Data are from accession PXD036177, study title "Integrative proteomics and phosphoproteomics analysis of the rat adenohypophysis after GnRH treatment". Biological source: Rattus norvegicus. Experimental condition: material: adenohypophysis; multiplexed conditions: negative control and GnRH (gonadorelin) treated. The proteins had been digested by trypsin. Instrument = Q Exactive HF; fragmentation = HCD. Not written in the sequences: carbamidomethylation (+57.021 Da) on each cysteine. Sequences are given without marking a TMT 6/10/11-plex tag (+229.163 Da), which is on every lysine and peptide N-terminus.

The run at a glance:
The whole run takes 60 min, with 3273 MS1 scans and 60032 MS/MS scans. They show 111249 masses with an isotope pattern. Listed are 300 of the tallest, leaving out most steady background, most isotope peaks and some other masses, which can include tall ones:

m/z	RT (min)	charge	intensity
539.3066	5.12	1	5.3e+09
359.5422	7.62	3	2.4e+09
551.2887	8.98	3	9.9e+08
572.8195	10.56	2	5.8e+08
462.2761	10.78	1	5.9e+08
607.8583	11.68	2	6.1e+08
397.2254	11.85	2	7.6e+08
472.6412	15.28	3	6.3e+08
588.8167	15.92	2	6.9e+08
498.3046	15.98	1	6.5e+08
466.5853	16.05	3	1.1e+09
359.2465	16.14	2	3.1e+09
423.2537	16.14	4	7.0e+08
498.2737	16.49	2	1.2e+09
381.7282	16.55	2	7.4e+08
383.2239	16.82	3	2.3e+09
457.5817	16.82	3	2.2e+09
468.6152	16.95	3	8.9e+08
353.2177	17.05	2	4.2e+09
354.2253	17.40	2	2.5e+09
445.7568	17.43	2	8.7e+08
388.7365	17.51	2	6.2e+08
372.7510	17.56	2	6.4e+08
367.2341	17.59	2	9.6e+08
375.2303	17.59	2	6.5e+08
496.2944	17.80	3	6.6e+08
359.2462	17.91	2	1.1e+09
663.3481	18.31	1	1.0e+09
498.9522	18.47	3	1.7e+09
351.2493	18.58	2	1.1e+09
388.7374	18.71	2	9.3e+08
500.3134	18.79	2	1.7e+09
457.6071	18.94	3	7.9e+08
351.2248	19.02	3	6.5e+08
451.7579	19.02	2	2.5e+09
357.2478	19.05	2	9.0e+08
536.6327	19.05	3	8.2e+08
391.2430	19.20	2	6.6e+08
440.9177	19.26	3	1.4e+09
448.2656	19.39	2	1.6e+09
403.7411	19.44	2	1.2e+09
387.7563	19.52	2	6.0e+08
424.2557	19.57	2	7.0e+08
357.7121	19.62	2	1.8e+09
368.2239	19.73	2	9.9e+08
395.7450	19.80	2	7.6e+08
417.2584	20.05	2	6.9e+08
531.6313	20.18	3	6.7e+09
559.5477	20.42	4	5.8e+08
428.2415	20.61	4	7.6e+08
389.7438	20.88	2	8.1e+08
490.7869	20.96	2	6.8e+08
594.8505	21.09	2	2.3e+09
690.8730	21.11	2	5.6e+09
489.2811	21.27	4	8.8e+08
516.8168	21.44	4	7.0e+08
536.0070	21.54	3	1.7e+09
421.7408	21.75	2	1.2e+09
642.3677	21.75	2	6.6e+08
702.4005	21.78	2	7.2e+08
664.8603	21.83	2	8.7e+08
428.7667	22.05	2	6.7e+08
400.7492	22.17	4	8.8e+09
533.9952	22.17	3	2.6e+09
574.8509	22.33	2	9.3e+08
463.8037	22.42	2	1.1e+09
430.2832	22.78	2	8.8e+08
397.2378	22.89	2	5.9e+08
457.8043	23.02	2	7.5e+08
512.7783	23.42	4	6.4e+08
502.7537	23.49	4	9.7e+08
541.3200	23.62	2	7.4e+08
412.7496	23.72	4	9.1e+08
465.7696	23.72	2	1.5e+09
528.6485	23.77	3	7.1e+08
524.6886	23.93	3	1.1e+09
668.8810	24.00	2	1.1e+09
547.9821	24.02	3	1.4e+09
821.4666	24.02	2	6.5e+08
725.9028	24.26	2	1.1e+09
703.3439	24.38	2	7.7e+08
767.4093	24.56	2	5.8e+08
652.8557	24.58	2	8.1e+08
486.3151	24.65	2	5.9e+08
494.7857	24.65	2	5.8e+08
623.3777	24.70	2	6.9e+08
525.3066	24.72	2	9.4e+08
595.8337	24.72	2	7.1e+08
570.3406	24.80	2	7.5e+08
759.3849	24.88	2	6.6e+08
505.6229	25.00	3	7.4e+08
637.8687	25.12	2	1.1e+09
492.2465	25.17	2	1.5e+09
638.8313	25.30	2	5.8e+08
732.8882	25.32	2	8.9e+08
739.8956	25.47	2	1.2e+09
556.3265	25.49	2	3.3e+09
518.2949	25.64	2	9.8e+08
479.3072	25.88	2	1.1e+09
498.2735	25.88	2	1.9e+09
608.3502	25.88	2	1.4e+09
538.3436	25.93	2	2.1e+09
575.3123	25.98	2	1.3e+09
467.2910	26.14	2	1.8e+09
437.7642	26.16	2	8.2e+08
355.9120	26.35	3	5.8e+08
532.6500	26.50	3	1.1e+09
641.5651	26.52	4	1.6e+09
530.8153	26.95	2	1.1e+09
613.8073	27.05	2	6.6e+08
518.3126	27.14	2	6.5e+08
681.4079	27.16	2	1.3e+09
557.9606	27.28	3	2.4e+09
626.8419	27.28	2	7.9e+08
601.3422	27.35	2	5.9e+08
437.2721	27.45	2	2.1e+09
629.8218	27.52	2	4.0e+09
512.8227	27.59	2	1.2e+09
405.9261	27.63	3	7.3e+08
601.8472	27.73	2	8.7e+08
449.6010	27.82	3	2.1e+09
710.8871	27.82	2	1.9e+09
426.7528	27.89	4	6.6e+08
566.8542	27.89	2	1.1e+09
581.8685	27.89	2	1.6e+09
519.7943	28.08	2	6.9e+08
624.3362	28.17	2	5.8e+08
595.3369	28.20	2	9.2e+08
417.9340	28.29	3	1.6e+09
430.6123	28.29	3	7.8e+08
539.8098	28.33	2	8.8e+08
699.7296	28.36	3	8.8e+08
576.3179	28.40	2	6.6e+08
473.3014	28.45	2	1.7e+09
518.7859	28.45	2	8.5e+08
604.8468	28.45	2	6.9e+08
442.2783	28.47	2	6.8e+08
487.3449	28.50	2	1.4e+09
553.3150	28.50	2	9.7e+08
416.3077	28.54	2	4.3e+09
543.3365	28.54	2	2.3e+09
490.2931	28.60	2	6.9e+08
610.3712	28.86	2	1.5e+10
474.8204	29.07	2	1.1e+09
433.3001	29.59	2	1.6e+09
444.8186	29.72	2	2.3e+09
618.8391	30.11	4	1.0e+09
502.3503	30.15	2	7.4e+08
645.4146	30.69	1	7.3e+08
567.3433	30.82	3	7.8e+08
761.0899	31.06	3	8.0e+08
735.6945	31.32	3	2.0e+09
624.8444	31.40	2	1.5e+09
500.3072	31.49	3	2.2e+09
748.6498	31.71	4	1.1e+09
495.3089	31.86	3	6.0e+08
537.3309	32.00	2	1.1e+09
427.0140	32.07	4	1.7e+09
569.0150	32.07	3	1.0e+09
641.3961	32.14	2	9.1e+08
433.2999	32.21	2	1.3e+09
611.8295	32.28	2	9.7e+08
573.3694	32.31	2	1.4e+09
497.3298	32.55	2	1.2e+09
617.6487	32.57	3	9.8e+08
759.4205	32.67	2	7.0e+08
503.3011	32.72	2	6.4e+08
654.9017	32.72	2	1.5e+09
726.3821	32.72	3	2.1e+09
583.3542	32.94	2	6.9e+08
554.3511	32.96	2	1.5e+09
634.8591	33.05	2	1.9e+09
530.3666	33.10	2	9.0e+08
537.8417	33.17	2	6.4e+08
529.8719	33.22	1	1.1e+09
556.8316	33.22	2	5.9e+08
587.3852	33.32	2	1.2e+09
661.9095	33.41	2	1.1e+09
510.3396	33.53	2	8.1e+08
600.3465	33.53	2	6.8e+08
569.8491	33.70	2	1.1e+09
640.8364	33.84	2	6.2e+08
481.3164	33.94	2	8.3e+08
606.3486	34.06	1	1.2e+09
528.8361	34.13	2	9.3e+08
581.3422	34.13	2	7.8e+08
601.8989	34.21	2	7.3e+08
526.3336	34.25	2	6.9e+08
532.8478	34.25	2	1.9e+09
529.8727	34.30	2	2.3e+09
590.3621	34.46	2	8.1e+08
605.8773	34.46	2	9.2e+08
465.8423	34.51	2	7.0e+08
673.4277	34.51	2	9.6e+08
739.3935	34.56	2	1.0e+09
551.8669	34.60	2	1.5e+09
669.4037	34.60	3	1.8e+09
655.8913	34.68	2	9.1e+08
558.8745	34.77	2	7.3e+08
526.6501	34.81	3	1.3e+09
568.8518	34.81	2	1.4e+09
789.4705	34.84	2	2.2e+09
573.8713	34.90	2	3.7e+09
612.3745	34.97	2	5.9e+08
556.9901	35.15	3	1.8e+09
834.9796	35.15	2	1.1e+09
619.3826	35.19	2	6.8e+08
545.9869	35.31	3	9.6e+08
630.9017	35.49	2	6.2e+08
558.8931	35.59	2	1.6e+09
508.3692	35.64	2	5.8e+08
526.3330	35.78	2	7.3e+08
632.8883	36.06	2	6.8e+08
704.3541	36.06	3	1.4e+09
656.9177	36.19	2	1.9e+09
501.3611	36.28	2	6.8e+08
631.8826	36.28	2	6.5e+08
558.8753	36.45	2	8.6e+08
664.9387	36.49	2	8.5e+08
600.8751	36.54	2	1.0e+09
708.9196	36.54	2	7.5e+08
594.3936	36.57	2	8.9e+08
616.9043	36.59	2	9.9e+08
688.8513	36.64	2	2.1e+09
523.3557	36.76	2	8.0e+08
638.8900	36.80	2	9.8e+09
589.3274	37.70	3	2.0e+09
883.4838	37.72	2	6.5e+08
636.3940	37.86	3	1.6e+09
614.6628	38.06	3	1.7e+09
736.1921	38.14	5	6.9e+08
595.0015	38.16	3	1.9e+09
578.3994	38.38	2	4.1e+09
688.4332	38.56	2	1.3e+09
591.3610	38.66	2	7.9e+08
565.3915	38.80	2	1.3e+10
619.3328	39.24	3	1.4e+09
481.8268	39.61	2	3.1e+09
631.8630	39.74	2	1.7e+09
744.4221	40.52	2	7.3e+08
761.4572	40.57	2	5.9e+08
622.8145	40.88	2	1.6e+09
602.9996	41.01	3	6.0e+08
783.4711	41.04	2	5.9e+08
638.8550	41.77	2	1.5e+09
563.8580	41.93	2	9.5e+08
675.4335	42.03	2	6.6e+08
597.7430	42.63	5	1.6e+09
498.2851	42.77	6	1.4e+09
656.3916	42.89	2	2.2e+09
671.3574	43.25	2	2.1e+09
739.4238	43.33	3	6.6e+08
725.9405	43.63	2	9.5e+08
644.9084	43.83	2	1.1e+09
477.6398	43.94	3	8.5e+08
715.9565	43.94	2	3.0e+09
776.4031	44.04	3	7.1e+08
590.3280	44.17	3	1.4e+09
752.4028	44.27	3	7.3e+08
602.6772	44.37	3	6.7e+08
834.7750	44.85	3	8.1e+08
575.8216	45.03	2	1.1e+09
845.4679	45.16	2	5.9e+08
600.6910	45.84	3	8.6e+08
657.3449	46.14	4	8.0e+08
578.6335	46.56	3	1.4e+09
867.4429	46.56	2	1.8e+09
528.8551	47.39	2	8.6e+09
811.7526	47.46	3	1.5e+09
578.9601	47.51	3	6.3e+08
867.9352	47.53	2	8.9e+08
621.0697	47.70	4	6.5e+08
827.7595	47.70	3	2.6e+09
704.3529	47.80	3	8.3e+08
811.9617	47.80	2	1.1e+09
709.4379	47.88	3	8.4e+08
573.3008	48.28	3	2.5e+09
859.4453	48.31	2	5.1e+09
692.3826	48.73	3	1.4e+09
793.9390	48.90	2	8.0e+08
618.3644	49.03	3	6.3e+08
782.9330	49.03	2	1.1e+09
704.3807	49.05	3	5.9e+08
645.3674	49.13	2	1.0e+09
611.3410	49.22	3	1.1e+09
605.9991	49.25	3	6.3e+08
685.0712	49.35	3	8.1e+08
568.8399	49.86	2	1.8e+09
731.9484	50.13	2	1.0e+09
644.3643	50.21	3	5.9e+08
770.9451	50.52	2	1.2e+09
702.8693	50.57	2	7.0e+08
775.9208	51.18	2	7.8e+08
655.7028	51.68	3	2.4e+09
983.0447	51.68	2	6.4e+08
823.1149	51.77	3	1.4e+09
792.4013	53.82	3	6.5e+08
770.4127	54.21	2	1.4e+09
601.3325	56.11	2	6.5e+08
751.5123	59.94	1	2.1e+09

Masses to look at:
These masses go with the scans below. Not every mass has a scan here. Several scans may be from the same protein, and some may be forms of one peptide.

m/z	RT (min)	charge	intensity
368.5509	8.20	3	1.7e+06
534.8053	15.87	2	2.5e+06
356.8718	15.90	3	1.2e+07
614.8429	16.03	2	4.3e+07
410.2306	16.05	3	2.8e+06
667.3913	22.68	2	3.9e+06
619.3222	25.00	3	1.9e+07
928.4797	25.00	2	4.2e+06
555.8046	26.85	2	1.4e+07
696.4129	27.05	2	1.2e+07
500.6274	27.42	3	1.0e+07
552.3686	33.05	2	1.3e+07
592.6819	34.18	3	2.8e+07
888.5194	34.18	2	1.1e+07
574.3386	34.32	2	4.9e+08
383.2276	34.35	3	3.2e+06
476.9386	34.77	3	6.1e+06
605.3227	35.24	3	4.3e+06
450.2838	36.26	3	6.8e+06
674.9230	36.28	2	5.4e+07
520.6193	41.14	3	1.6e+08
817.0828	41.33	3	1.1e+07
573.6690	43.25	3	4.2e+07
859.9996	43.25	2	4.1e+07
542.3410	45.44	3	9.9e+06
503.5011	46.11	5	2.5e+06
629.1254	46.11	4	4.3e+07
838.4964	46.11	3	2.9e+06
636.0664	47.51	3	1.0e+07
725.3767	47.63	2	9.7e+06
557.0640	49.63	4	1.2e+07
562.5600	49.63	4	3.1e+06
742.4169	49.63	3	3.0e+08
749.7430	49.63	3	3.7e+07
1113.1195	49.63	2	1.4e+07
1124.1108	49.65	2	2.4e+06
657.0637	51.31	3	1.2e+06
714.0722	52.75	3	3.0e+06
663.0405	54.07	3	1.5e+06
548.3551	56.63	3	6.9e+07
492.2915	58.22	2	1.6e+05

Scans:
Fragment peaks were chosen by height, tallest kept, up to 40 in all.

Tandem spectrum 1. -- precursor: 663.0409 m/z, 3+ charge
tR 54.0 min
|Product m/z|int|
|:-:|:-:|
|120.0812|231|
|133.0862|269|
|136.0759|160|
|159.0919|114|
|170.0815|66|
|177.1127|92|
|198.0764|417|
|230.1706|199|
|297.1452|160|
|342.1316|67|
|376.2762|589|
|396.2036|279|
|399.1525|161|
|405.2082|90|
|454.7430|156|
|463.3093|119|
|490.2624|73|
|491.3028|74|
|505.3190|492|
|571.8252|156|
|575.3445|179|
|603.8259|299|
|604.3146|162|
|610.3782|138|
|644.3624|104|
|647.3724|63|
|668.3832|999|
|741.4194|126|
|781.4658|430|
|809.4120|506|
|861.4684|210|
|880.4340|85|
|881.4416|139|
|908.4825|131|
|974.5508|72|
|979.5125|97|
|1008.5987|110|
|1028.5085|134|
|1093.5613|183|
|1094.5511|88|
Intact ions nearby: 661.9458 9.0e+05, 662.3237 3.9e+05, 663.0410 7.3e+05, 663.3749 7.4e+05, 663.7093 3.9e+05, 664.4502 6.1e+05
Fragment matches:
136.0759 immonium Y
230.1706 cleaved tag
376.2762 y1
505.3190 y2
575.3445 b3
644.3624 b4-H2O
668.3832 y3
781.4658 y4
809.4120 b5
908.4825 b6
979.5125 b7
1008.5987 y6
1093.5613 b8
First choice: TLMSM(+15.99)VANLLYEK (very high)
Protein: Proteasome subunit beta type-3 (Psmb3, P40112)

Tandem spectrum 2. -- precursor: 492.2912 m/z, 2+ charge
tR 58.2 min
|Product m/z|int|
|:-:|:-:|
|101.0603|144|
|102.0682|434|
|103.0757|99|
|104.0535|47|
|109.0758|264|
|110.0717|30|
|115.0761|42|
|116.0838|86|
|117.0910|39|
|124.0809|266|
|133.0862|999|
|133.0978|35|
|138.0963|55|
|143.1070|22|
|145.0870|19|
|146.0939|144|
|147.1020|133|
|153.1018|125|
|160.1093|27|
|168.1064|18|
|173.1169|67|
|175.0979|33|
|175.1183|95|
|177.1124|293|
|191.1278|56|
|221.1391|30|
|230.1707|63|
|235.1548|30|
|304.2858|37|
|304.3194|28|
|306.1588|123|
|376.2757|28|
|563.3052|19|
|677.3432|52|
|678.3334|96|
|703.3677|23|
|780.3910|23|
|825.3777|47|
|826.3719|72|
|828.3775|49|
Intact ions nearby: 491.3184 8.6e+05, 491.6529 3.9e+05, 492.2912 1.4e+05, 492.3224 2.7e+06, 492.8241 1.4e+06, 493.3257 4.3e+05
Fragment matches: -
First choice: unknown

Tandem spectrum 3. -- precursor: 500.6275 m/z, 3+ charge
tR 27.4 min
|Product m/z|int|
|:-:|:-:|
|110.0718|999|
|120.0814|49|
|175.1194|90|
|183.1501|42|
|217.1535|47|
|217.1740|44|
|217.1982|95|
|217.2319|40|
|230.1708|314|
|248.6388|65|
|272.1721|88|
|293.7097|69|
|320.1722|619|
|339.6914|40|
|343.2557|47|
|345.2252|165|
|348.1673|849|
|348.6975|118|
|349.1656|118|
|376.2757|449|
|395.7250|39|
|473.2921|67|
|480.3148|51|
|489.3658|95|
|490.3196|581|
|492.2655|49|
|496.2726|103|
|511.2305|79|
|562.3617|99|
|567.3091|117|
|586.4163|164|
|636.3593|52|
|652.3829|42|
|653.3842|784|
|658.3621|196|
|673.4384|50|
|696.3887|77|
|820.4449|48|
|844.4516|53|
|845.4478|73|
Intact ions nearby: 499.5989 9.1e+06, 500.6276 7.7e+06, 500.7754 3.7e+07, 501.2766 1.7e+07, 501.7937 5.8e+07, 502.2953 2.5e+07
Fragment matches:
110.0718 immonium H
230.1708 cleaved tag
293.7097 y3^2+
339.6914 b4-H2O^2+
343.2557 b1
348.6975 b4^2+
376.2757 y1
480.3148 b2
489.3658 y2
586.4163 y3
673.4384 y4
696.3887 b4
First choice: IHSEMSPLK (very high)
Protein: Phosphatidylinositol 4-kinase alpha (Pi4ka, O08662)

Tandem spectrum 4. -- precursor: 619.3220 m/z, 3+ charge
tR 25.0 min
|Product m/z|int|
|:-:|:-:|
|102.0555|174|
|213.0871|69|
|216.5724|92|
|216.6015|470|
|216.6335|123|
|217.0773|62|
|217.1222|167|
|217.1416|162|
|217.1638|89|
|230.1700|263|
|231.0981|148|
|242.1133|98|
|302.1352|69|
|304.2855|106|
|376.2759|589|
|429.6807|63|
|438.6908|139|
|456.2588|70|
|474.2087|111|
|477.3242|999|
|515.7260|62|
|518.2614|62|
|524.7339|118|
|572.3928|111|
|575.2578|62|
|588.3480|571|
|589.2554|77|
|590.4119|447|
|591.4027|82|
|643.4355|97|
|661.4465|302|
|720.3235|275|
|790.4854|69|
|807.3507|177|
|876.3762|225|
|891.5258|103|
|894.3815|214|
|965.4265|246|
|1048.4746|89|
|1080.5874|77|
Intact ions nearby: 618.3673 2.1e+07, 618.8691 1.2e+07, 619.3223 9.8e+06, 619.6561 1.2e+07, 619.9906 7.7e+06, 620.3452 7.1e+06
Fragment matches:
102.0555 immonium E
213.0871 TE-H2O internal
230.1700 cleaved tag
231.0981 TE internal
302.1352 ATE internal
376.2759 y1
477.3242 y2
518.2614 b2
572.3928 y3-H2O
590.4119 y3
643.4355 y4-H2O
661.4465 y4
720.3235 b4
790.4854 y5
807.3507 b5
876.3762 b6-H2O
891.5258 y6
894.3815 b6
965.4265 b7
1048.4746 b8-H2O
First choice: QCSDSSATEALTK (very high)
Protein: Stalled ribosome sensor GCN1 (Gcn1, F1LRI5)

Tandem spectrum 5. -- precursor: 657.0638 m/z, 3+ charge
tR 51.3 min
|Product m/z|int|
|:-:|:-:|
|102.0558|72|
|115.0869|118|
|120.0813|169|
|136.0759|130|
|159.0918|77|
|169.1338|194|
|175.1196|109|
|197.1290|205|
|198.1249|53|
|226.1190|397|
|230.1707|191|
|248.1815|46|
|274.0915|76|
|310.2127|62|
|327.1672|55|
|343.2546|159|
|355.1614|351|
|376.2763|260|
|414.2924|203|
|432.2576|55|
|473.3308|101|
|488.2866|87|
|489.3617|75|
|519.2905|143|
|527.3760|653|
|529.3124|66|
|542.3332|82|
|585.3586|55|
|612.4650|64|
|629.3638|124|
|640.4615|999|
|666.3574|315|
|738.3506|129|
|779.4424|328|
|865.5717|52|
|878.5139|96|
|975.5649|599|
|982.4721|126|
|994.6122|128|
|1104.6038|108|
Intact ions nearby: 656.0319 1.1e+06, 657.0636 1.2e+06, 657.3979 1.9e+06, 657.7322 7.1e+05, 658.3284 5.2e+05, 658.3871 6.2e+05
Fragment matches:
102.0558 immonium E
120.0813 immonium F
169.1338 PV-CO internal
175.1196 y1
197.1290 PV internal
198.1249 PQ-CO internal
226.1190 PQ internal
230.1707 cleaved tag
310.2127 PVL internal
343.2546 b1
355.1614 PQE internal
414.2924 b2
432.2576 y4
488.2866 y9^2+
519.2905 y5
527.3760 b3
612.4650 a4
640.4615 b4
666.3574 y6
779.4424 y7
865.5717 b6
878.5139 y8
975.5649 y9
994.6122 b7
1104.6038 y10
First choice: LAIIPQEPVLFSGTVR (very high)
Protein: ATP-binding cassette sub-family C member 5 (Abcc5, Q9QYM0)

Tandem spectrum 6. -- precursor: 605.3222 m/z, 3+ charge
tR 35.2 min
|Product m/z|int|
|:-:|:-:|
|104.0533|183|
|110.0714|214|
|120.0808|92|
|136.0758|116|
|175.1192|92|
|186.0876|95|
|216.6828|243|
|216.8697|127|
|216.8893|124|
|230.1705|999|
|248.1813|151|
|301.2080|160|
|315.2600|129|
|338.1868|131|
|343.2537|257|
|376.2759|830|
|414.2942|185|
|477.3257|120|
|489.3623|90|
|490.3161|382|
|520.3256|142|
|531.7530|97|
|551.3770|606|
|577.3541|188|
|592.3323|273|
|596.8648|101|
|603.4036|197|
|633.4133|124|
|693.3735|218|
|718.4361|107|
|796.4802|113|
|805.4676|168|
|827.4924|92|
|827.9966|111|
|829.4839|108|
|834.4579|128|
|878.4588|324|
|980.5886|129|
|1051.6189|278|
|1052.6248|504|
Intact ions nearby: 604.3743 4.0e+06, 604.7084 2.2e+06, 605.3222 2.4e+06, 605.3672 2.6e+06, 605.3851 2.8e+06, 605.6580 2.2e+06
Fragment matches:
104.0533 immonium M
120.0808 immonium F
230.1705 cleaved tag
376.2759 y1
490.3161 y2
592.3323 b4
603.4036 y3
693.3735 b5
718.4361 y4
805.4676 y5
878.4588 b7
First choice: FSGATGQMSDLNK (very high)
Protein: Phosphatidylinositol 4-kinase alpha (Pi4ka, O08662)

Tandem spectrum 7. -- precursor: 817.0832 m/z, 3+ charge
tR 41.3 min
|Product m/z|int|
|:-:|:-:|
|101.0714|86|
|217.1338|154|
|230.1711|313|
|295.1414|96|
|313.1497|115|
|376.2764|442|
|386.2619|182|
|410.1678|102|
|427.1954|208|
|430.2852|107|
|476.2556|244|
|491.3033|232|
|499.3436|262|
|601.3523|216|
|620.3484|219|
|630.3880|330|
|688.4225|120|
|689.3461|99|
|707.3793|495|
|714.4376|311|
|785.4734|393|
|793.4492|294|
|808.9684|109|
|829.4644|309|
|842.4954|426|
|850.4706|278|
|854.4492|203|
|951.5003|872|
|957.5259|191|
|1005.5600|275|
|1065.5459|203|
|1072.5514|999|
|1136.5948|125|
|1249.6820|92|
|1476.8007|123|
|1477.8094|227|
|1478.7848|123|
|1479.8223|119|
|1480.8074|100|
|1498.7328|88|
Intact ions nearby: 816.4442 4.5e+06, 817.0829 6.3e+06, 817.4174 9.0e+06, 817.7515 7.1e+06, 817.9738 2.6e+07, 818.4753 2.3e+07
Fragment matches:
101.0714 immonium Q
230.1711 cleaved tag
295.1414 PSQ-H2O internal
313.1497 PSQ internal
376.2764 y1
427.1954 PSQN internal
430.2852 b2
476.2556 y6^2+
491.3033 y2
601.3523 b5
620.3484 y3
689.3461 y10^2+
707.3793 y4
714.4376 b6
829.4644 b7
854.4492 y5
951.5003 y6
957.5259 b8
1065.5459 y7
1072.5514 b9
1498.7328 b13
First choice: SIGGGIDQDPSQNPFSEDK (very high)
Protein: Tax1-binding protein 3 (Tax1bp3, Q4QQV1)

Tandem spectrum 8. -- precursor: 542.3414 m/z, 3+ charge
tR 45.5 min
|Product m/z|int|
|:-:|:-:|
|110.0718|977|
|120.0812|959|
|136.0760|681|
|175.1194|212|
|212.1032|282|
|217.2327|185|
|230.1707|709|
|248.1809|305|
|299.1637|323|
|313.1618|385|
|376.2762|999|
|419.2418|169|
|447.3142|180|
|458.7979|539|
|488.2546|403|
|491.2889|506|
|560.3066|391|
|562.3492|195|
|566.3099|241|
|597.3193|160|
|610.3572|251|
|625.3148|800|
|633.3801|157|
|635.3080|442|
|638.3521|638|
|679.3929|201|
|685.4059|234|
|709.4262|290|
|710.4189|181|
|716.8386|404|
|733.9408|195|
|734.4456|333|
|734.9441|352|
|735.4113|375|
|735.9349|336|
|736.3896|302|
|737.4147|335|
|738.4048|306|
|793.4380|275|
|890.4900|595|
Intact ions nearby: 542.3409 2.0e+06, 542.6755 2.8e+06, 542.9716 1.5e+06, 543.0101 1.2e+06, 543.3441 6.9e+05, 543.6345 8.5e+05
Fragment matches:
120.0812 immonium F
230.1707 cleaved tag
376.2762 y1
458.7979 b4^2+
709.4262 y3
First choice: KLTDWFK (high)
Protein: Stalled ribosome sensor GCN1 (Gcn1, F1LRI5)
Probably co-isolated: EEHLPNLFFPR (3+, m/z 543.30): y1 175.1194, y3 419.2418, b2 488.2546, y4 566.3099, b3 625.3148, y5 679.3929, y6 793.4380, y7 890.4900

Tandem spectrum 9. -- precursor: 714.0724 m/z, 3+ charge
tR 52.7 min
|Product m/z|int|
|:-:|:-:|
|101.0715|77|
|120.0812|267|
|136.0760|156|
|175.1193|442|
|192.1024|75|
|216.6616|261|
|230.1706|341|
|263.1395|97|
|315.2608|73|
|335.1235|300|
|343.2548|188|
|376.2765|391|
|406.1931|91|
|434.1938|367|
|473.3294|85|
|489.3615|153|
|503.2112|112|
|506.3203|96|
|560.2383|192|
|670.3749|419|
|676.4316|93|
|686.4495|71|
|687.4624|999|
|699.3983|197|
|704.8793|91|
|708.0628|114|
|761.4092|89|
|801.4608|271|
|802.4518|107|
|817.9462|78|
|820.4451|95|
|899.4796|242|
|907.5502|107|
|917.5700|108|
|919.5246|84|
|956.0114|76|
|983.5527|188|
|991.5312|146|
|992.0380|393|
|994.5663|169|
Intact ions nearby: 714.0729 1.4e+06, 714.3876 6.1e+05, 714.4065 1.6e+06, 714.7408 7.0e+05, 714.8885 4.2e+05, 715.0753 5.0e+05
Fragment matches:
101.0715 immonium Q
136.0760 immonium Y
175.1193 y1
230.1706 cleaved tag
315.2608 a1
343.2548 b1
506.3203 b2
676.4316 b4
708.0628 prec-H2O^3+
761.4092 y15^2+
801.4608 y7
817.9462 y16^2+
899.4796 y17^2+
917.5700 b7
First choice: LYIGLAGLATDVQTVAQR, carrying a sodium ion in place of a proton (+21.982 Da) at an undetermined site (low)
Protein: Proteasome subunit beta type-3 (Psmb3, P40112), if the peptide is right

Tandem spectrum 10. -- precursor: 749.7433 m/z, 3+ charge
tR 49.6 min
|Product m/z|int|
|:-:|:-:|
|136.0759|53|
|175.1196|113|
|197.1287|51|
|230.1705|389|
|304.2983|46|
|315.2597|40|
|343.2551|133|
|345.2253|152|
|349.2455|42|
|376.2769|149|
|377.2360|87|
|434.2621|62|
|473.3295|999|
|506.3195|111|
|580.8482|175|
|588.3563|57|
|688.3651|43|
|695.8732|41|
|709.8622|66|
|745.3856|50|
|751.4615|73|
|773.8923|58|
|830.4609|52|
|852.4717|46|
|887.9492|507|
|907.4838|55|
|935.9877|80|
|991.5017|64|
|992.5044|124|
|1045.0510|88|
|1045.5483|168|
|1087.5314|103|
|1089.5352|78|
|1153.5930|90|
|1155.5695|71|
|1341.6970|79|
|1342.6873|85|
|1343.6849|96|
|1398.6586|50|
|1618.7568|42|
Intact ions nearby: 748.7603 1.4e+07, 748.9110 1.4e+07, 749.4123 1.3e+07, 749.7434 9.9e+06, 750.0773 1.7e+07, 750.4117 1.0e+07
Fragment matches: -
First choice: no confident match

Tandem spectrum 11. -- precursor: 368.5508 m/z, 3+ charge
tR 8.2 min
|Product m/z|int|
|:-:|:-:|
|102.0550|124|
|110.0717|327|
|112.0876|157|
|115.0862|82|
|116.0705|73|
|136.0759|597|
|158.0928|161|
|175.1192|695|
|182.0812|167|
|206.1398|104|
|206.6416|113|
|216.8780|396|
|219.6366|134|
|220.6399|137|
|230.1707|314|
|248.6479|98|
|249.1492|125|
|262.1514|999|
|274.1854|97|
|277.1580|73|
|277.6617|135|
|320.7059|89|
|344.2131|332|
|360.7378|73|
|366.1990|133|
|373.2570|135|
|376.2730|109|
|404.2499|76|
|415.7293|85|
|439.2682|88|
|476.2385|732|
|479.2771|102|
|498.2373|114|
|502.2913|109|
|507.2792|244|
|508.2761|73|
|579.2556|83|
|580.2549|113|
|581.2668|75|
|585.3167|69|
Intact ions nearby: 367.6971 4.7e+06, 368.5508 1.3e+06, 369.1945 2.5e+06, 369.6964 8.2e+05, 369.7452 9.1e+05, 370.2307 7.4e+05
Fragment matches:
102.0550 immonium E
112.0876 immonium R-NH3
158.0928 y1-NH3
175.1192 y1
230.1707 cleaved tag
274.1854 y2
366.1990 b4^2+
373.2570 y3
415.7293 b5^2+
502.2913 y4
585.3167 b3-NH3
First choice: TRDEVVR (low); alternatively RSEEVVR (very low)

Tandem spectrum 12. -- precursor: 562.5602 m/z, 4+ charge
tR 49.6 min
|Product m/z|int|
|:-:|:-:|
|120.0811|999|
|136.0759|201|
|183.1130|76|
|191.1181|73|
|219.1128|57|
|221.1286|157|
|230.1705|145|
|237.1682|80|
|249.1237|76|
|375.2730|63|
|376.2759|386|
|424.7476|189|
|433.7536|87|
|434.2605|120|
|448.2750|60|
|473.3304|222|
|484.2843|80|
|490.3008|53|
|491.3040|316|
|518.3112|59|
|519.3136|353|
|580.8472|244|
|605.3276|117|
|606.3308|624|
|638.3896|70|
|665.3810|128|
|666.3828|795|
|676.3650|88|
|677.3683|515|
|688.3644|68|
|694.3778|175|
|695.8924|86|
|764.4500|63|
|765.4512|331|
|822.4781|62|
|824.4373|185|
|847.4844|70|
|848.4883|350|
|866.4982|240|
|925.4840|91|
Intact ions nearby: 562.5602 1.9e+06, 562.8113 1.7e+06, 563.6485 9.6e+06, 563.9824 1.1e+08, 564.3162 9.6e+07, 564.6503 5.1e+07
Fragment matches:
120.0811 immonium F
136.0759 immonium Y
230.1705 cleaved tag
237.1682 y2^2+
376.2759 y1
434.2605 b2
473.3304 y2
666.3828 a4
676.3650 b4-H2O
694.3778 b4
695.8924 y11^2+
First choice: FGPYYTEPVIAGLDPK with a sodium ion in place of a proton (+21.982 Da); the site is not settled (low)
Protein: Proteasome subunit beta type-3 (Psmb3, P40112), if the peptide is right

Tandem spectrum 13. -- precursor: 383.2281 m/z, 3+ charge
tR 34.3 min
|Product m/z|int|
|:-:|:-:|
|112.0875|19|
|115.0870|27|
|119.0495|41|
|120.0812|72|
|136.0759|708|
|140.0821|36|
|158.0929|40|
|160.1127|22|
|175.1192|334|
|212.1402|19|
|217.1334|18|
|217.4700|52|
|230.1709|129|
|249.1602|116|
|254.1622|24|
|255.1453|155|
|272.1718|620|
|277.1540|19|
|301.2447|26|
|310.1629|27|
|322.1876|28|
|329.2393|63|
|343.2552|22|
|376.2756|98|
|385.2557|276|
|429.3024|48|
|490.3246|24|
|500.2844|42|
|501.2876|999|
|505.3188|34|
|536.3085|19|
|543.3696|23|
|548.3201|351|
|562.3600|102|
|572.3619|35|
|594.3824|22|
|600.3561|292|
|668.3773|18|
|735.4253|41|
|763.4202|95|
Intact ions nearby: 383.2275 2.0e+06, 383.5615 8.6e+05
Fragment matches:
112.0875 immonium R-NH3
136.0759 immonium Y
158.0929 y1-NH3
175.1192 y1
230.1709 cleaved tag
249.1602 YI-CO internal
254.1622 y2-H2O
255.1453 y2-NH3
272.1718 y2
277.1540 YI internal
301.2447 a1
329.2393 b1
385.2557 y3
501.2876 b3
548.3201 y4
572.3619 a4
600.3561 b4
735.4253 a5
763.4202 b5
First choice: VGDVYIPR (very high)
Protein: Serine/arginine-rich splicing factor 2 (Srsf2, Q6PDU1)

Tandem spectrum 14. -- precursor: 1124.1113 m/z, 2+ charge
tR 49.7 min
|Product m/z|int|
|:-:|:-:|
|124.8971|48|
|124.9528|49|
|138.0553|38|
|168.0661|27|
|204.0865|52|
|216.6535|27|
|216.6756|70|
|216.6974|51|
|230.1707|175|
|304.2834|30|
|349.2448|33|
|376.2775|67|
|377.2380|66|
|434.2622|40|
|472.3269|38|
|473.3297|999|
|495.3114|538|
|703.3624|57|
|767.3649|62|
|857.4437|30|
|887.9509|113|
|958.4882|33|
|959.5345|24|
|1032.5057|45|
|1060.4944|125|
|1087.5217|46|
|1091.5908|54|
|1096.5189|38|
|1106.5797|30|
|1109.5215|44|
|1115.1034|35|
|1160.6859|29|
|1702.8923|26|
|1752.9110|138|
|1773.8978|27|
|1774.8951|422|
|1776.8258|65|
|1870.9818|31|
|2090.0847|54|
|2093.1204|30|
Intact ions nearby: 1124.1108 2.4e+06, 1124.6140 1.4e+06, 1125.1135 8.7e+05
Fragment matches:
230.1707 cleaved tag
349.2448 a1
376.2775 y1
377.2380 b1
434.2622 b2
473.3297 y2
857.4437 b5
958.4882 b6
1087.5217 b7
1115.1034 prec-H2O^2+
1160.6859 y9
1774.8951 b14
1870.9818 y15
First choice: FGPYYTEPVIAGLDPK + a sodium ion in place of a proton (+21.982 Da) (site open) (low)
Protein: Proteasome subunit beta type-3 (Psmb3, P40112), if the peptide is right

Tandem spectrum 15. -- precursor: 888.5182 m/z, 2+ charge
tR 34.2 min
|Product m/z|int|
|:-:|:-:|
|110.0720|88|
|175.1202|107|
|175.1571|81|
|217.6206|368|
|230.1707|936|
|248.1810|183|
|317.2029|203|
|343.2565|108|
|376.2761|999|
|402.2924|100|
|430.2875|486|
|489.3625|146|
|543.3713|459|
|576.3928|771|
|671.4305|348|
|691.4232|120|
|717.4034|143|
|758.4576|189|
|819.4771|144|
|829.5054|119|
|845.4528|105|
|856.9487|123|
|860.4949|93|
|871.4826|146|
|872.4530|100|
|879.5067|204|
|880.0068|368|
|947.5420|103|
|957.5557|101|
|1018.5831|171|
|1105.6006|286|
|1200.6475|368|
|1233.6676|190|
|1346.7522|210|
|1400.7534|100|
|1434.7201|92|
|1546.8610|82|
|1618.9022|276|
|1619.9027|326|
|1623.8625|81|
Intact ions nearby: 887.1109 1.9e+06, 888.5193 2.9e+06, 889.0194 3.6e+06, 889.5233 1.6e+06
Fragment matches:
230.1707 cleaved tag
317.2029 b1
376.2761 y1
402.2924 a2
430.2875 b2
489.3625 y2
543.3713 b3
576.3928 y3
671.4305 b4
691.4232 y4
758.4576 b5
819.4771 y5
829.5054 b6
879.5067 prec-H2O^2+
880.0068 prec-NH3^2+
947.5420 y6
957.5557 b7
1018.5831 y7
1105.6006 y8
1200.6475 b9
1233.6676 y9
1346.7522 y10
1400.7534 b11
First choice: SIIQSAQQDSIK (very high)
Protein: Stalled ribosome sensor GCN1 (Gcn1, F1LRI5)

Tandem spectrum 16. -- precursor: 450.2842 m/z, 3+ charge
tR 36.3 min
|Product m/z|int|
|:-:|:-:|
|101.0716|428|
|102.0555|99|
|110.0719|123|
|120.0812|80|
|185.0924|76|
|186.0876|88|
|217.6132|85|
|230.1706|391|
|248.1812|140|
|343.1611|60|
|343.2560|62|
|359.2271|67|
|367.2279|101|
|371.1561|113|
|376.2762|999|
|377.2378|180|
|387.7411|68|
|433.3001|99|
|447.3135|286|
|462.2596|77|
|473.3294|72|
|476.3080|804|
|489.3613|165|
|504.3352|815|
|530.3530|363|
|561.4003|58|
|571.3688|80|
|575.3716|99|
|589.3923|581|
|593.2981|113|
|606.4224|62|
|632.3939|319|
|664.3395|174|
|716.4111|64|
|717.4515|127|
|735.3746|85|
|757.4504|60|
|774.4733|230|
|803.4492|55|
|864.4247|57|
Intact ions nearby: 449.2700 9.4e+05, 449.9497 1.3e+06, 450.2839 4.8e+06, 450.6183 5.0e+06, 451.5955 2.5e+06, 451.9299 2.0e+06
Fragment matches:
101.0716 immonium Q
120.0812 immonium F
186.0876 QG internal
230.1706 cleaved tag
376.2762 y1
377.2378 b1
447.3135 y2
476.3080 b2
504.3352 y3
561.4003 a3
575.3716 y4
589.3923 b3
632.3939 y5
717.4515 b4
757.4504 b5-NH3
774.4733 b5
First choice: FVIQGAGAK (very high)
Protein: Stalled ribosome sensor GCN1 (Gcn1, F1LRI5)

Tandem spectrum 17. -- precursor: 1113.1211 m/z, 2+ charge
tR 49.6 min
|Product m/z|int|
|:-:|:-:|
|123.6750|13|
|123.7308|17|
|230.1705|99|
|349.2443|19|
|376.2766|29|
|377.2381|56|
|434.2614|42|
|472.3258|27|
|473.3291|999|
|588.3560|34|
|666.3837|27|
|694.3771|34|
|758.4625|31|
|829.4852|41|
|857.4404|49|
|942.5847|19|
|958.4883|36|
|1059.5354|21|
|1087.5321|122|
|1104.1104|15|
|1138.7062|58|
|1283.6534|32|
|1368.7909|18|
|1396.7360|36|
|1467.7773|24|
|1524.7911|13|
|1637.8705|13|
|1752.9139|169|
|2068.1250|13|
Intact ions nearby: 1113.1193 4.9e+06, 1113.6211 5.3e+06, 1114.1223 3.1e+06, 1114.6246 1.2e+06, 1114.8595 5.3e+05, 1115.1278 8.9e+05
Fragment matches:
230.1705 cleaved tag
349.2443 a1
376.2766 y1
377.2381 b1
434.2614 b2
473.3291 y2
588.3560 y3
666.3837 a4
694.3771 b4
758.4625 y5
857.4404 b5
942.5847 y7
958.4883 b6
1059.5354 a7
1087.5321 b7
1104.1104 prec-H2O^2+
1138.7062 y9
1283.6534 b9
1368.7909 y11
1396.7360 b10
1467.7773 b11
1524.7911 b12
1637.8705 b13
1752.9139 b14
First choice: FGPYYTEPVIAGLDPK (very high)
Protein: Proteasome subunit beta type-3 (Psmb3, P40112)

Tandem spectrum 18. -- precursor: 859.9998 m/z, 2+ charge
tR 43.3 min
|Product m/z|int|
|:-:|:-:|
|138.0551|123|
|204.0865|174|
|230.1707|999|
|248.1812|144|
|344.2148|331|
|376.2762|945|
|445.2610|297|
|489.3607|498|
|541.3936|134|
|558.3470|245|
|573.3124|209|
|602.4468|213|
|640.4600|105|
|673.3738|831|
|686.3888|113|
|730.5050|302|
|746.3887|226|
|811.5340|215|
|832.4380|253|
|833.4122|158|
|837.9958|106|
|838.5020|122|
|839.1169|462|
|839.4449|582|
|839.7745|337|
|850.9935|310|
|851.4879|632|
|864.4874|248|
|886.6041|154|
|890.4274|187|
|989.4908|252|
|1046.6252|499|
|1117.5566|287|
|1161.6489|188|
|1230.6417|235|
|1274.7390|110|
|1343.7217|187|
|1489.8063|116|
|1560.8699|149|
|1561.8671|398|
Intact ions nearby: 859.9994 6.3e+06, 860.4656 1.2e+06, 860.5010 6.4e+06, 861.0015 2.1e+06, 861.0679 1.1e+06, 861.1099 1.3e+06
Fragment matches:
230.1707 cleaved tag
344.2148 b1
376.2762 y1
445.2610 b2
489.3607 y2
558.3470 b3
602.4468 y3
673.3738 b4
730.5050 y4
833.4122 b5
850.9935 prec-H2O^2+
851.4879 prec-NH3^2+
886.6041 y6
890.4274 b6
989.4908 b7
1046.6252 y7
1117.5566 b8
1161.6489 y8
1230.6417 b9
1274.7390 y9
1343.7217 b10
First choice: NTLDCGVQILK (very high)
Protein: Tricarboxylate transport protein, mitochondrial (Slc25a1, P32089)

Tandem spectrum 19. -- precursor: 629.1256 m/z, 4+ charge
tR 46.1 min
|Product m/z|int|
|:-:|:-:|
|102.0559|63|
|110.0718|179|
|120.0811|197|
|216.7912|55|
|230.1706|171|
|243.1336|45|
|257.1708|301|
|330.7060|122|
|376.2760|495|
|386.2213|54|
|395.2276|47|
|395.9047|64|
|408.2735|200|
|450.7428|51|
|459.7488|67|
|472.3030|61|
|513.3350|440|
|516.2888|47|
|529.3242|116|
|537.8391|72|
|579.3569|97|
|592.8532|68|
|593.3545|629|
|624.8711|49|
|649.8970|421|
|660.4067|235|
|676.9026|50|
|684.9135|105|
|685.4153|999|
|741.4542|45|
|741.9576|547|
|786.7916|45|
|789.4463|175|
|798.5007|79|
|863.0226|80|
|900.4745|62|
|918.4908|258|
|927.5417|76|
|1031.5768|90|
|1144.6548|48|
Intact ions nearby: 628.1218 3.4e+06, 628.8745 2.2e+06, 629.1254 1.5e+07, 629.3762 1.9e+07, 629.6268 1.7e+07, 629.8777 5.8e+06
Fragment matches:
102.0559 immonium E
110.0718 immonium H
120.0811 immonium F
230.1706 cleaved tag
243.1336 IE internal
257.1708 y2^2+
330.7060 y3^2+
376.2760 y1
386.2213 y4-H2O^2+
395.2276 y4^2+
408.2735 b3^2+
450.7428 y5-H2O^2+
459.7488 y5^2+
472.3030 b5^2+
513.3350 y2
516.2888 y6^2+
529.3242 b6^2+
593.3545 b7^2+
624.8711 prec-NH3^4+
649.8970 b8^2+
660.4067 y3
676.9026 b9-NH3^2+
685.4153 b9^2+
741.9576 b10^2+
789.4463 y4
798.5007 b11^2+
863.0226 b12^2+
900.4745 y5-H2O
918.4908 y5
927.5417 b13^2+
1031.5768 y6
1144.6548 y7
First choice: KLDAGNQLALIEEFHK (very high)
Protein: Stalled ribosome sensor GCN1 (Gcn1, F1LRI5)

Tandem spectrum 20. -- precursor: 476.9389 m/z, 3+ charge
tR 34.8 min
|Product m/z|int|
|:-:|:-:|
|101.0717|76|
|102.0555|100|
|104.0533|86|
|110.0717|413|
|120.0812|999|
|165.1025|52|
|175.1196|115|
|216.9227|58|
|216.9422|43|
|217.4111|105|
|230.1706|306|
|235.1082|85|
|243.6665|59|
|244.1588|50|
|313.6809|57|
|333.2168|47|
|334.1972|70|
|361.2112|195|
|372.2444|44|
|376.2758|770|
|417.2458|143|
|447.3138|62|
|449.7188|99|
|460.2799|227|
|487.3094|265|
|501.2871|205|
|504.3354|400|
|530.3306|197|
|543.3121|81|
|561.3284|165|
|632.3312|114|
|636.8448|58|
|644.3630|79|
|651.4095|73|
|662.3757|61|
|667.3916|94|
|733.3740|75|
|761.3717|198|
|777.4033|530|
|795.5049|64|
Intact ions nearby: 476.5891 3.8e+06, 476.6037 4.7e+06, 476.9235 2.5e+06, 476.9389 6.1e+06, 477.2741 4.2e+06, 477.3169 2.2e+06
Fragment matches:
101.0717 immonium Q
104.0533 immonium M
120.0812 immonium F
230.1706 cleaved tag
244.1588 y2-NH3^2+
333.2168 a1
361.2112 b1
376.2758 y1
460.2799 b2
487.3094 y2-NH3
504.3354 y2
543.3121 b3-H2O
561.3284 b3
644.3630 b4-H2O
651.4095 y3
662.3757 b4
777.4033 b5
First choice: MVTTDFQK with an M+1 precursor (very high)
Protein: Proteasome subunit beta type-3 (Psmb3, P40112)

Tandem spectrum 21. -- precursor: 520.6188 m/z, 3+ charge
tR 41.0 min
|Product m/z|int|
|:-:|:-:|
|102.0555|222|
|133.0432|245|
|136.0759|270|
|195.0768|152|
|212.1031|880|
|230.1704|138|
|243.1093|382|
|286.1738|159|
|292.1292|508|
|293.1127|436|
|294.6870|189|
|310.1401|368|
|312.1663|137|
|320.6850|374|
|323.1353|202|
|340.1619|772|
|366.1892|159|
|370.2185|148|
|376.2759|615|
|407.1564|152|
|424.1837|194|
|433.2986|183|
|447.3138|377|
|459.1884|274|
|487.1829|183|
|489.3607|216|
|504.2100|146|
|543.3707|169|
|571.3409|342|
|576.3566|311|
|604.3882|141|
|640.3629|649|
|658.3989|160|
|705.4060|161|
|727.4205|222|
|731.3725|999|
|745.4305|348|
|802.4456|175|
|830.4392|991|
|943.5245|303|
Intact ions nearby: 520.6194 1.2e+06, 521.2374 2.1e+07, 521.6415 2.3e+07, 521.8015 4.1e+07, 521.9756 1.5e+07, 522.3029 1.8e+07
Fragment matches:
102.0555 immonium E
230.1704 cleaved tag
376.2759 y1
447.3138 y2
576.3566 y3
705.4060 y4
First choice: VSPPEDEEAK with an M+1 precursor (moderate)
Protein: SURP and G-patch domain-containing protein 1 (Sugp1, Q68FU8), if the peptide is right

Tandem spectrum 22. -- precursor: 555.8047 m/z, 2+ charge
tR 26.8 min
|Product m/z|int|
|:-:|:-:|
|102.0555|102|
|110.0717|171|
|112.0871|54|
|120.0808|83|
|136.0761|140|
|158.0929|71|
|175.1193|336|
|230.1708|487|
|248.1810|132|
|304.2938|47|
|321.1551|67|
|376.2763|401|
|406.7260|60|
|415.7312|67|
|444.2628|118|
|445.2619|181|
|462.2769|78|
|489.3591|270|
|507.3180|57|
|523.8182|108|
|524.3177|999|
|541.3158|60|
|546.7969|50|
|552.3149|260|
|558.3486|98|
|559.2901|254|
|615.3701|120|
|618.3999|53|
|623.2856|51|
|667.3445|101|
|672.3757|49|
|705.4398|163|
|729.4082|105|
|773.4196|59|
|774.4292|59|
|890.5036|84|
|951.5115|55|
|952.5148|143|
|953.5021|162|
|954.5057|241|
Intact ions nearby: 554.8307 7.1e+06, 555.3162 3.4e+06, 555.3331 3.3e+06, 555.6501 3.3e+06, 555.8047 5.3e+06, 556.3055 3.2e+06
Fragment matches:
112.0871 immonium R-NH3
136.0761 immonium Y
158.0929 y1-NH3
175.1193 y1
230.1708 cleaved tag
321.1551 y2-NH3
444.2628 b2
546.7969 prec-H2O^2+
552.3149 y4
559.2901 b3
667.3445 y5
672.3757 b4
773.4196 b5
774.4292 b5 isotope
First choice: VDN(+0.98)LTYR (very high)
Protein: Serine/arginine-rich splicing factor 2 (Srsf2, Q6PDU1)

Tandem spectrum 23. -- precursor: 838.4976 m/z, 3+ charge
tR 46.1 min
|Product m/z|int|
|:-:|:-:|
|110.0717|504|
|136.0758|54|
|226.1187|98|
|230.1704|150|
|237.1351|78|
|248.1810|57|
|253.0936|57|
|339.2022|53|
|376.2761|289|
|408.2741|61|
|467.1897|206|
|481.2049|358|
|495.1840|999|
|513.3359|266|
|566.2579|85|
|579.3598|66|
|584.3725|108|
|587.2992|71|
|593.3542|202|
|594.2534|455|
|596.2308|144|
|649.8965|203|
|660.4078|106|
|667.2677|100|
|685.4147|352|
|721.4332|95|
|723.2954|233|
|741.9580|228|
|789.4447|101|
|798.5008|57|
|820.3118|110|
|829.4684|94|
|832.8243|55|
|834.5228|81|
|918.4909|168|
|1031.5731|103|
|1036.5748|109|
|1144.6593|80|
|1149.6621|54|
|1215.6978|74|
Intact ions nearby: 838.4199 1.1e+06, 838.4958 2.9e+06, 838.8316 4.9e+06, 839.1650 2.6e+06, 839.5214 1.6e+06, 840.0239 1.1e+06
Same neutral mass as scan 19, in a different charge state and at about the same time. Shared peaks include scan 19's b11^2+, y1, y2, y3, y4, y5, y6 and y7.
Fragment matches:
110.0717 immonium H
230.1704 cleaved tag
376.2761 y1
408.2741 b3^2+
513.3359 y2
593.3542 b7^2+
649.8965 b8^2+
660.4078 y3
685.4147 b9^2+
741.9580 b10^2+
789.4447 y4
798.5008 b11^2+
832.8243 prec-NH3^3+
918.4909 y5
1031.5731 y6
1144.6593 y7
1215.6978 y8
First choice: KLDAGNQLALIEEFHK (very high)
Protein: Stalled ribosome sensor GCN1 (Gcn1, F1LRI5)

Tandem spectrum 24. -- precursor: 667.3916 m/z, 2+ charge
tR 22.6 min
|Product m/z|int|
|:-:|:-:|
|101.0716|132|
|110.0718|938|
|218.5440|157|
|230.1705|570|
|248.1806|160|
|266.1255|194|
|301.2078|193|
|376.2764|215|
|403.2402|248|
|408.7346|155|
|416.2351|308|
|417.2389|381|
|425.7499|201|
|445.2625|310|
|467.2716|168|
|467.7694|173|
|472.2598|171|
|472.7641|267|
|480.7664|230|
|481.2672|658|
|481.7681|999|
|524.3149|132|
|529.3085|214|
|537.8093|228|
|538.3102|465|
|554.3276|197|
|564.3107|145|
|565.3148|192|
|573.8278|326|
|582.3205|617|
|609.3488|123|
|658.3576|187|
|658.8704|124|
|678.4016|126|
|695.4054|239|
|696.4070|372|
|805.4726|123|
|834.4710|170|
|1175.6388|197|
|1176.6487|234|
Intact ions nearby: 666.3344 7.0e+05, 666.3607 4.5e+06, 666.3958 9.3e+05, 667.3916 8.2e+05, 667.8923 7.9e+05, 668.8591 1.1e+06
Fragment matches:
101.0716 immonium Q
230.1705 cleaved tag
301.2078 b1
376.2764 y1
403.2402 y5^2+
416.2351 b2
529.3085 b3
658.8704 prec-NH3^2+
805.4726 y5
First choice: ADLATEQK (high)
Protein: Bystin (Bysl, Q80WL2)

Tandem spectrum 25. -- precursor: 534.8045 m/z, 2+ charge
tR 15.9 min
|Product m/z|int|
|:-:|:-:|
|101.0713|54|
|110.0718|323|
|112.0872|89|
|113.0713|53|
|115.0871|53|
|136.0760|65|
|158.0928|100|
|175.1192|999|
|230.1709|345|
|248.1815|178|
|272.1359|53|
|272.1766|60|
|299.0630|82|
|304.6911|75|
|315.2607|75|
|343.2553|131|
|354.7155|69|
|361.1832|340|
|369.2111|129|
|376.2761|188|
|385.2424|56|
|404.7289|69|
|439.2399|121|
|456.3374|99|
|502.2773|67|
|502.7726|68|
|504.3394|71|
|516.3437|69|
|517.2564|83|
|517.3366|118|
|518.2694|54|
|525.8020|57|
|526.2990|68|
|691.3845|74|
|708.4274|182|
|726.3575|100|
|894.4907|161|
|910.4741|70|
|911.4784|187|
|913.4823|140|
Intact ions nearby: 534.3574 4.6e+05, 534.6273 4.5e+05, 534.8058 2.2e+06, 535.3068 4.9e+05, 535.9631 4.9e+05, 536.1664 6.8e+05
Fragment matches:
110.0718 immonium H
112.0872 immonium R-NH3
158.0928 y1-NH3
175.1192 y1
230.1709 cleaved tag
272.1359 y2-H2O
315.2607 a1
343.2553 b1
354.7155 b4^2+
361.1832 y3
456.3374 b2
525.8020 prec-H2O^2+
526.2990 prec-NH3^2+
708.4274 b4
726.3575 y6
894.4907 b6
First choice: ILHDADR (moderate)
Protein: Phosphatidylinositol 4-kinase alpha (Pi4ka, O08662), if the peptide is right

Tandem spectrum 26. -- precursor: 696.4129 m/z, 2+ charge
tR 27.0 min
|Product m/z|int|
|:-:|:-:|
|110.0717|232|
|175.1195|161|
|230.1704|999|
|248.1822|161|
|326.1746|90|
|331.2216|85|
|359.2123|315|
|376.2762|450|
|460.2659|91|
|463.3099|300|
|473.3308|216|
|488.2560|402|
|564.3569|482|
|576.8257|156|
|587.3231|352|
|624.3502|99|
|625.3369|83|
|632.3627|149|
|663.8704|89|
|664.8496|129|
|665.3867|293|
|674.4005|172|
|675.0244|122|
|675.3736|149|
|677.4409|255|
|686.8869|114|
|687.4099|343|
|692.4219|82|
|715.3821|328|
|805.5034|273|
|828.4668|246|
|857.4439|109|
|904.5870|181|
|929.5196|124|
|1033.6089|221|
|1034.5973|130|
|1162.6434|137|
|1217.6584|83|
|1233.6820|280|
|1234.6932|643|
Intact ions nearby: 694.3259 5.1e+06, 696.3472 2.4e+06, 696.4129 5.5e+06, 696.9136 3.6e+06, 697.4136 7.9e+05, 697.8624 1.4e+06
Fragment matches:
230.1704 cleaved tag
331.2216 a1
359.2123 b1
376.2762 y1
460.2659 a2
463.3099 y2
488.2560 b2
564.3569 y3
587.3231 b3
677.4409 y4
687.4099 prec-H2O^2+
715.3821 b4
805.5034 y5
828.4668 b5
929.5196 b6
1033.6089 y7
First choice: EEVQLTSK (very high)
Protein: Stalled ribosome sensor GCN1 (Gcn1, F1LRI5)

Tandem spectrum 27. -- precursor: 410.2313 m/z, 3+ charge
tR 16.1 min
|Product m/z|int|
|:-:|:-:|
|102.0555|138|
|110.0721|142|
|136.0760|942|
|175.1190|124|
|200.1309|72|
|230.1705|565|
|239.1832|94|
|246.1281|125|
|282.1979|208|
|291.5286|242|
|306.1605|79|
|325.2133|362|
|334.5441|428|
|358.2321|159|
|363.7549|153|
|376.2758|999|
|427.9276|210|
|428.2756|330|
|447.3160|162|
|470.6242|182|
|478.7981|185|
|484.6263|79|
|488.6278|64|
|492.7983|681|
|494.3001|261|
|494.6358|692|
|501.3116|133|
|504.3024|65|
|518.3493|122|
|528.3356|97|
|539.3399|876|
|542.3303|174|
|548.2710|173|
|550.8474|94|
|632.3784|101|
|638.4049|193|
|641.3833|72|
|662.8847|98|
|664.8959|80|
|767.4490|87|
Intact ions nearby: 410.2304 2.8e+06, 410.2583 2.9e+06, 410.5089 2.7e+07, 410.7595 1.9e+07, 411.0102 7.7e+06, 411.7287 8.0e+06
Fragment matches:
136.0760 immonium Y
230.1705 cleaved tag
376.2758 y1
447.3160 y2
518.3493 y3
548.2710 b3
First choice: NM(+15.99)GYAAK (very high)
Protein: Charged multivesicular body protein 4B (Chmp4b, A0A8I5ZP83)

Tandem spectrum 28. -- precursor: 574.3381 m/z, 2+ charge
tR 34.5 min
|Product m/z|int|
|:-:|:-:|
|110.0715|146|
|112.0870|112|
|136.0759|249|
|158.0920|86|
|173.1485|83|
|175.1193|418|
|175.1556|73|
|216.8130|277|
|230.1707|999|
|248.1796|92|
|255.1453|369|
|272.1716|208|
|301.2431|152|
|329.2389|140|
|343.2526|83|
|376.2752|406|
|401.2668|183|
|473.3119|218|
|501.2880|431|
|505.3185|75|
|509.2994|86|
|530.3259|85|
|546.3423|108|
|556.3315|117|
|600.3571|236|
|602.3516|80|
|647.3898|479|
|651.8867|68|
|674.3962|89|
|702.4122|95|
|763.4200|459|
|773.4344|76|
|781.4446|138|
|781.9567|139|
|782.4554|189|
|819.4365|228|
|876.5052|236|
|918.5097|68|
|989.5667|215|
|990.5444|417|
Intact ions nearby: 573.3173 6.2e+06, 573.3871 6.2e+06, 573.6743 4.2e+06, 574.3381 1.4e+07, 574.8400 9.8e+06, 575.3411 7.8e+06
The same neutral mass as scan 13, at another charge and at about the same time. Shared peaks include that scan's b1, b3, b4, b5, y1 and y2.
Fragment matches:
112.0870 immonium R-NH3
136.0759 immonium Y
158.0920 y1-NH3
175.1193 y1
230.1707 cleaved tag
255.1453 y2-NH3
272.1716 y2
301.2431 a1
329.2389 b1
501.2880 b3
600.3571 b4
647.3898 y5
763.4200 b5
819.4365 y7
876.5052 b6
First choice: VGDVYIPR (very high)
Protein: Serine/arginine-rich splicing factor 2 (Srsf2, Q6PDU1)

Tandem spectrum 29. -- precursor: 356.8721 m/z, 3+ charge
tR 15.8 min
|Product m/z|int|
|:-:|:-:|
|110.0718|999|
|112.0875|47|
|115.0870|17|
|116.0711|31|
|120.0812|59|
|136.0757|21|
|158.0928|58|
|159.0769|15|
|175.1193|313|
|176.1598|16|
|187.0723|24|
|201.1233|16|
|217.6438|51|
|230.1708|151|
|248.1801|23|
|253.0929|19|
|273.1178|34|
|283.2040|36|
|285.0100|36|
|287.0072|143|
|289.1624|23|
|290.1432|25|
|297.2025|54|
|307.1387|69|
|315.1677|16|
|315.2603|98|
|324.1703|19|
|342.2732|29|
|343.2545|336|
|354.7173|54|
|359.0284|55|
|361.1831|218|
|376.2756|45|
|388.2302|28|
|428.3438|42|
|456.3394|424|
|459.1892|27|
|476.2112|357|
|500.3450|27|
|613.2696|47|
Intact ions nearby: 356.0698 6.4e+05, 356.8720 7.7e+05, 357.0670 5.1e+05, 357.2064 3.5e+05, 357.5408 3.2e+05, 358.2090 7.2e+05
Fragment matches:
110.0718 immonium H
112.0875 immonium R-NH3
158.0928 y1-NH3
159.0769 DA-CO internal
175.1193 y1
187.0723 DA internal
230.1708 cleaved tag
253.0929 HD internal
273.1178 y2-NH3
290.1432 y2
297.2025 b3^2+
307.1387 y5^2+
315.2603 a1
343.2545 b1
354.7173 b4^2+
361.1831 y3
428.3438 a2
456.3394 b2
459.1892 y4-NH3
476.2112 y4
613.2696 y5
First choice: ILHDADR (very high)
Protein: Phosphatidylinositol 4-kinase alpha (Pi4ka, O08662)

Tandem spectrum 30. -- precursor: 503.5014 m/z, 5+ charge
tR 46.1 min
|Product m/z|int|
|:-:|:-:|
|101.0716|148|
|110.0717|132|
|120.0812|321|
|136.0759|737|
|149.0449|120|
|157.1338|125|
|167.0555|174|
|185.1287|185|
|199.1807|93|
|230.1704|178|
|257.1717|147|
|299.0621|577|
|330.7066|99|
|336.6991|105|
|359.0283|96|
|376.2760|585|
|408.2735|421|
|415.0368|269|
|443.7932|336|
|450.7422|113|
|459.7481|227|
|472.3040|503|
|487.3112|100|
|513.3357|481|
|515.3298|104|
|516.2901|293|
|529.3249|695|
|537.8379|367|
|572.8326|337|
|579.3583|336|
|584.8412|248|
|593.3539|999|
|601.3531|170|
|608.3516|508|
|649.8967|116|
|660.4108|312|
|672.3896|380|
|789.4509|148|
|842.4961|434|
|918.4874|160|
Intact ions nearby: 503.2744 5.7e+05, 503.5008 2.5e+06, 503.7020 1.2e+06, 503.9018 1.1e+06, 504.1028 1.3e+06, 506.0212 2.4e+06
Same neutral mass as scan 23, at another charge and at about the same time. The peaks in common include that scan's b3^2+, b7^2+, b8^2+, y1, y2, y3, y4 and y5.
Fragment matches:
101.0716 immonium Q
110.0717 immonium H
120.0812 immonium F
157.1338 LA-CO internal
185.1287 LA internal
230.1704 cleaved tag
257.1717 y2^2+
330.7066 y3^2+
376.2760 y1
408.2735 b3^2+
443.7932 b4^2+
450.7422 y5-H2O^2+
459.7481 y5^2+
472.3040 b5^2+
513.3357 y2
516.2901 y6^2+
529.3249 b6^2+
572.8326 y7^2+
584.8412 b7-NH3^2+
593.3539 b7^2+
608.3516 y8^2+
649.8967 b8^2+
660.4108 y3
789.4509 y4
918.4874 y5
First choice: KLDAGNQLALIEEFHK (very high)
Protein: Stalled ribosome sensor GCN1 (Gcn1, F1LRI5)

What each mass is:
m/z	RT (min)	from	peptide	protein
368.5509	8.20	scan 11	TRDEVVR (only a guess)	-
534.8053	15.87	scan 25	ILHDADR (uncertain)	Pi4ka, if the peptide is right
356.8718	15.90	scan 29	ILHDADR	Pi4ka
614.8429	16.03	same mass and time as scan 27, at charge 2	NM(+15.99)GYAAK	Chmp4b
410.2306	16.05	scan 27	NM(+15.99)GYAAK	Chmp4b
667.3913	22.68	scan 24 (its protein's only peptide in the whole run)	ADLATEQK	Bysl (rests on one peptide)
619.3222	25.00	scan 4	QCSDSSATEALTK	Gcn1
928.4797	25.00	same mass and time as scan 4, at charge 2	QCSDSSATEALTK	Gcn1
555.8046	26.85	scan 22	VDN(+0.98)LTYR	Srsf2
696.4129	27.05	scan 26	EEVQLTSK	Gcn1
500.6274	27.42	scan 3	IHSEMSPLK	Pi4ka
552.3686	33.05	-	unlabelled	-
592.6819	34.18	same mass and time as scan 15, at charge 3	SIIQSAQQDSIK	Gcn1
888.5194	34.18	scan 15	SIIQSAQQDSIK	Gcn1
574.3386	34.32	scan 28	VGDVYIPR	Srsf2
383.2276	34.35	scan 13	VGDVYIPR	Srsf2
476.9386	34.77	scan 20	MVTTDFQK with an M+1 precursor	Psmb3
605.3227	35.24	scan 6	FSGATGQMSDLNK	Pi4ka
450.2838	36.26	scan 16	FVIQGAGAK	Gcn1
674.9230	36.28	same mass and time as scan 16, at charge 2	FVIQGAGAK	Gcn1
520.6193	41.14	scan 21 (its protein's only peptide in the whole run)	VSPPEDEEAK with an M+1 precursor (uncertain)	Sugp1, if the peptide is right (rests on one peptide)
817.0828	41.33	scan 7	SIGGGIDQDPSQNPFSEDK	Tax1bp3
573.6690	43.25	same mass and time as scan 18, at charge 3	NTLDCGVQILK	Slc25a1
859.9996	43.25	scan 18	NTLDCGVQILK	Slc25a1
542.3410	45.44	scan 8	KLTDWFK	Gcn1
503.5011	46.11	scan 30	KLDAGNQLALIEEFHK	Gcn1
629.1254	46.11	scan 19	KLDAGNQLALIEEFHK	Gcn1
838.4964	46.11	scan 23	KLDAGNQLALIEEFHK	Gcn1
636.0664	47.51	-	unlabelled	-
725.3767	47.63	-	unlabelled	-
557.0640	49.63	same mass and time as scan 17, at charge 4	FGPYYTEPVIAGLDPK	Psmb3
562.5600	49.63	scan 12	FGPYYTEPVIAGLDPK with a sodium ion in place of a proton (+21.982 Da); the site is not settled (only a guess)	Psmb3, if the peptide is right
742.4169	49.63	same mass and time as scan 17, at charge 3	FGPYYTEPVIAGLDPK	Psmb3
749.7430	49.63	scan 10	unlabelled	-
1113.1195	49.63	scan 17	FGPYYTEPVIAGLDPK	Psmb3
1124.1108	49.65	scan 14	FGPYYTEPVIAGLDPK with a sodium ion in place of a proton (+21.982 Da) (unlocalised) (only a guess)	Psmb3, if the peptide is right
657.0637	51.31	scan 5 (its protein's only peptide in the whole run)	LAIIPQEPVLFSGTVR	Abcc5 (rests on one peptide)
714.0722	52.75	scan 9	LYIGLAGLATDVQTVAQR, carrying a sodium ion in place of a proton (+21.982 Da) at an undetermined site (only a guess)	Psmb3, if the peptide is right
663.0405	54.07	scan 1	TLMSM(+15.99)VANLLYEK	Psmb3
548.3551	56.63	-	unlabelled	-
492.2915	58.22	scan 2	unlabelled	-

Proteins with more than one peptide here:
- Scans 1, 17 and 20: 3 peptides of Proteasome subunit beta type-3 (Psmb3, P40112). These scans cover residues 34-41, 86-98 and 100-115 of its 205 residues. Scans 9, 12 and 14 may belong here too.
- Scans 3, 6 and 29: 3 peptides of Phosphatidylinositol 4-kinase alpha (Pi4ka, O08662). These scans cover residues 411-426 and 1153-1165 of its 2096 residues. Scan 25 may belong here too.
- Scans 4, 8, 15, 16, 19, 23, 26 and 30: 6 peptides of Stalled ribosome sensor GCN1 (Gcn1, F1LRI5). These scans cover residues 328-340, 424-430, 777-788, 822-829, 2222-2237 and 2410-2418 of its 2671 residues.
- Scans 13, 22 and 28: 2 peptides of Serine/arginine-rich splicing factor 2 (Srsf2, Q6PDU1). These scans cover residues 18-24 and 40-47 of its 221 residues.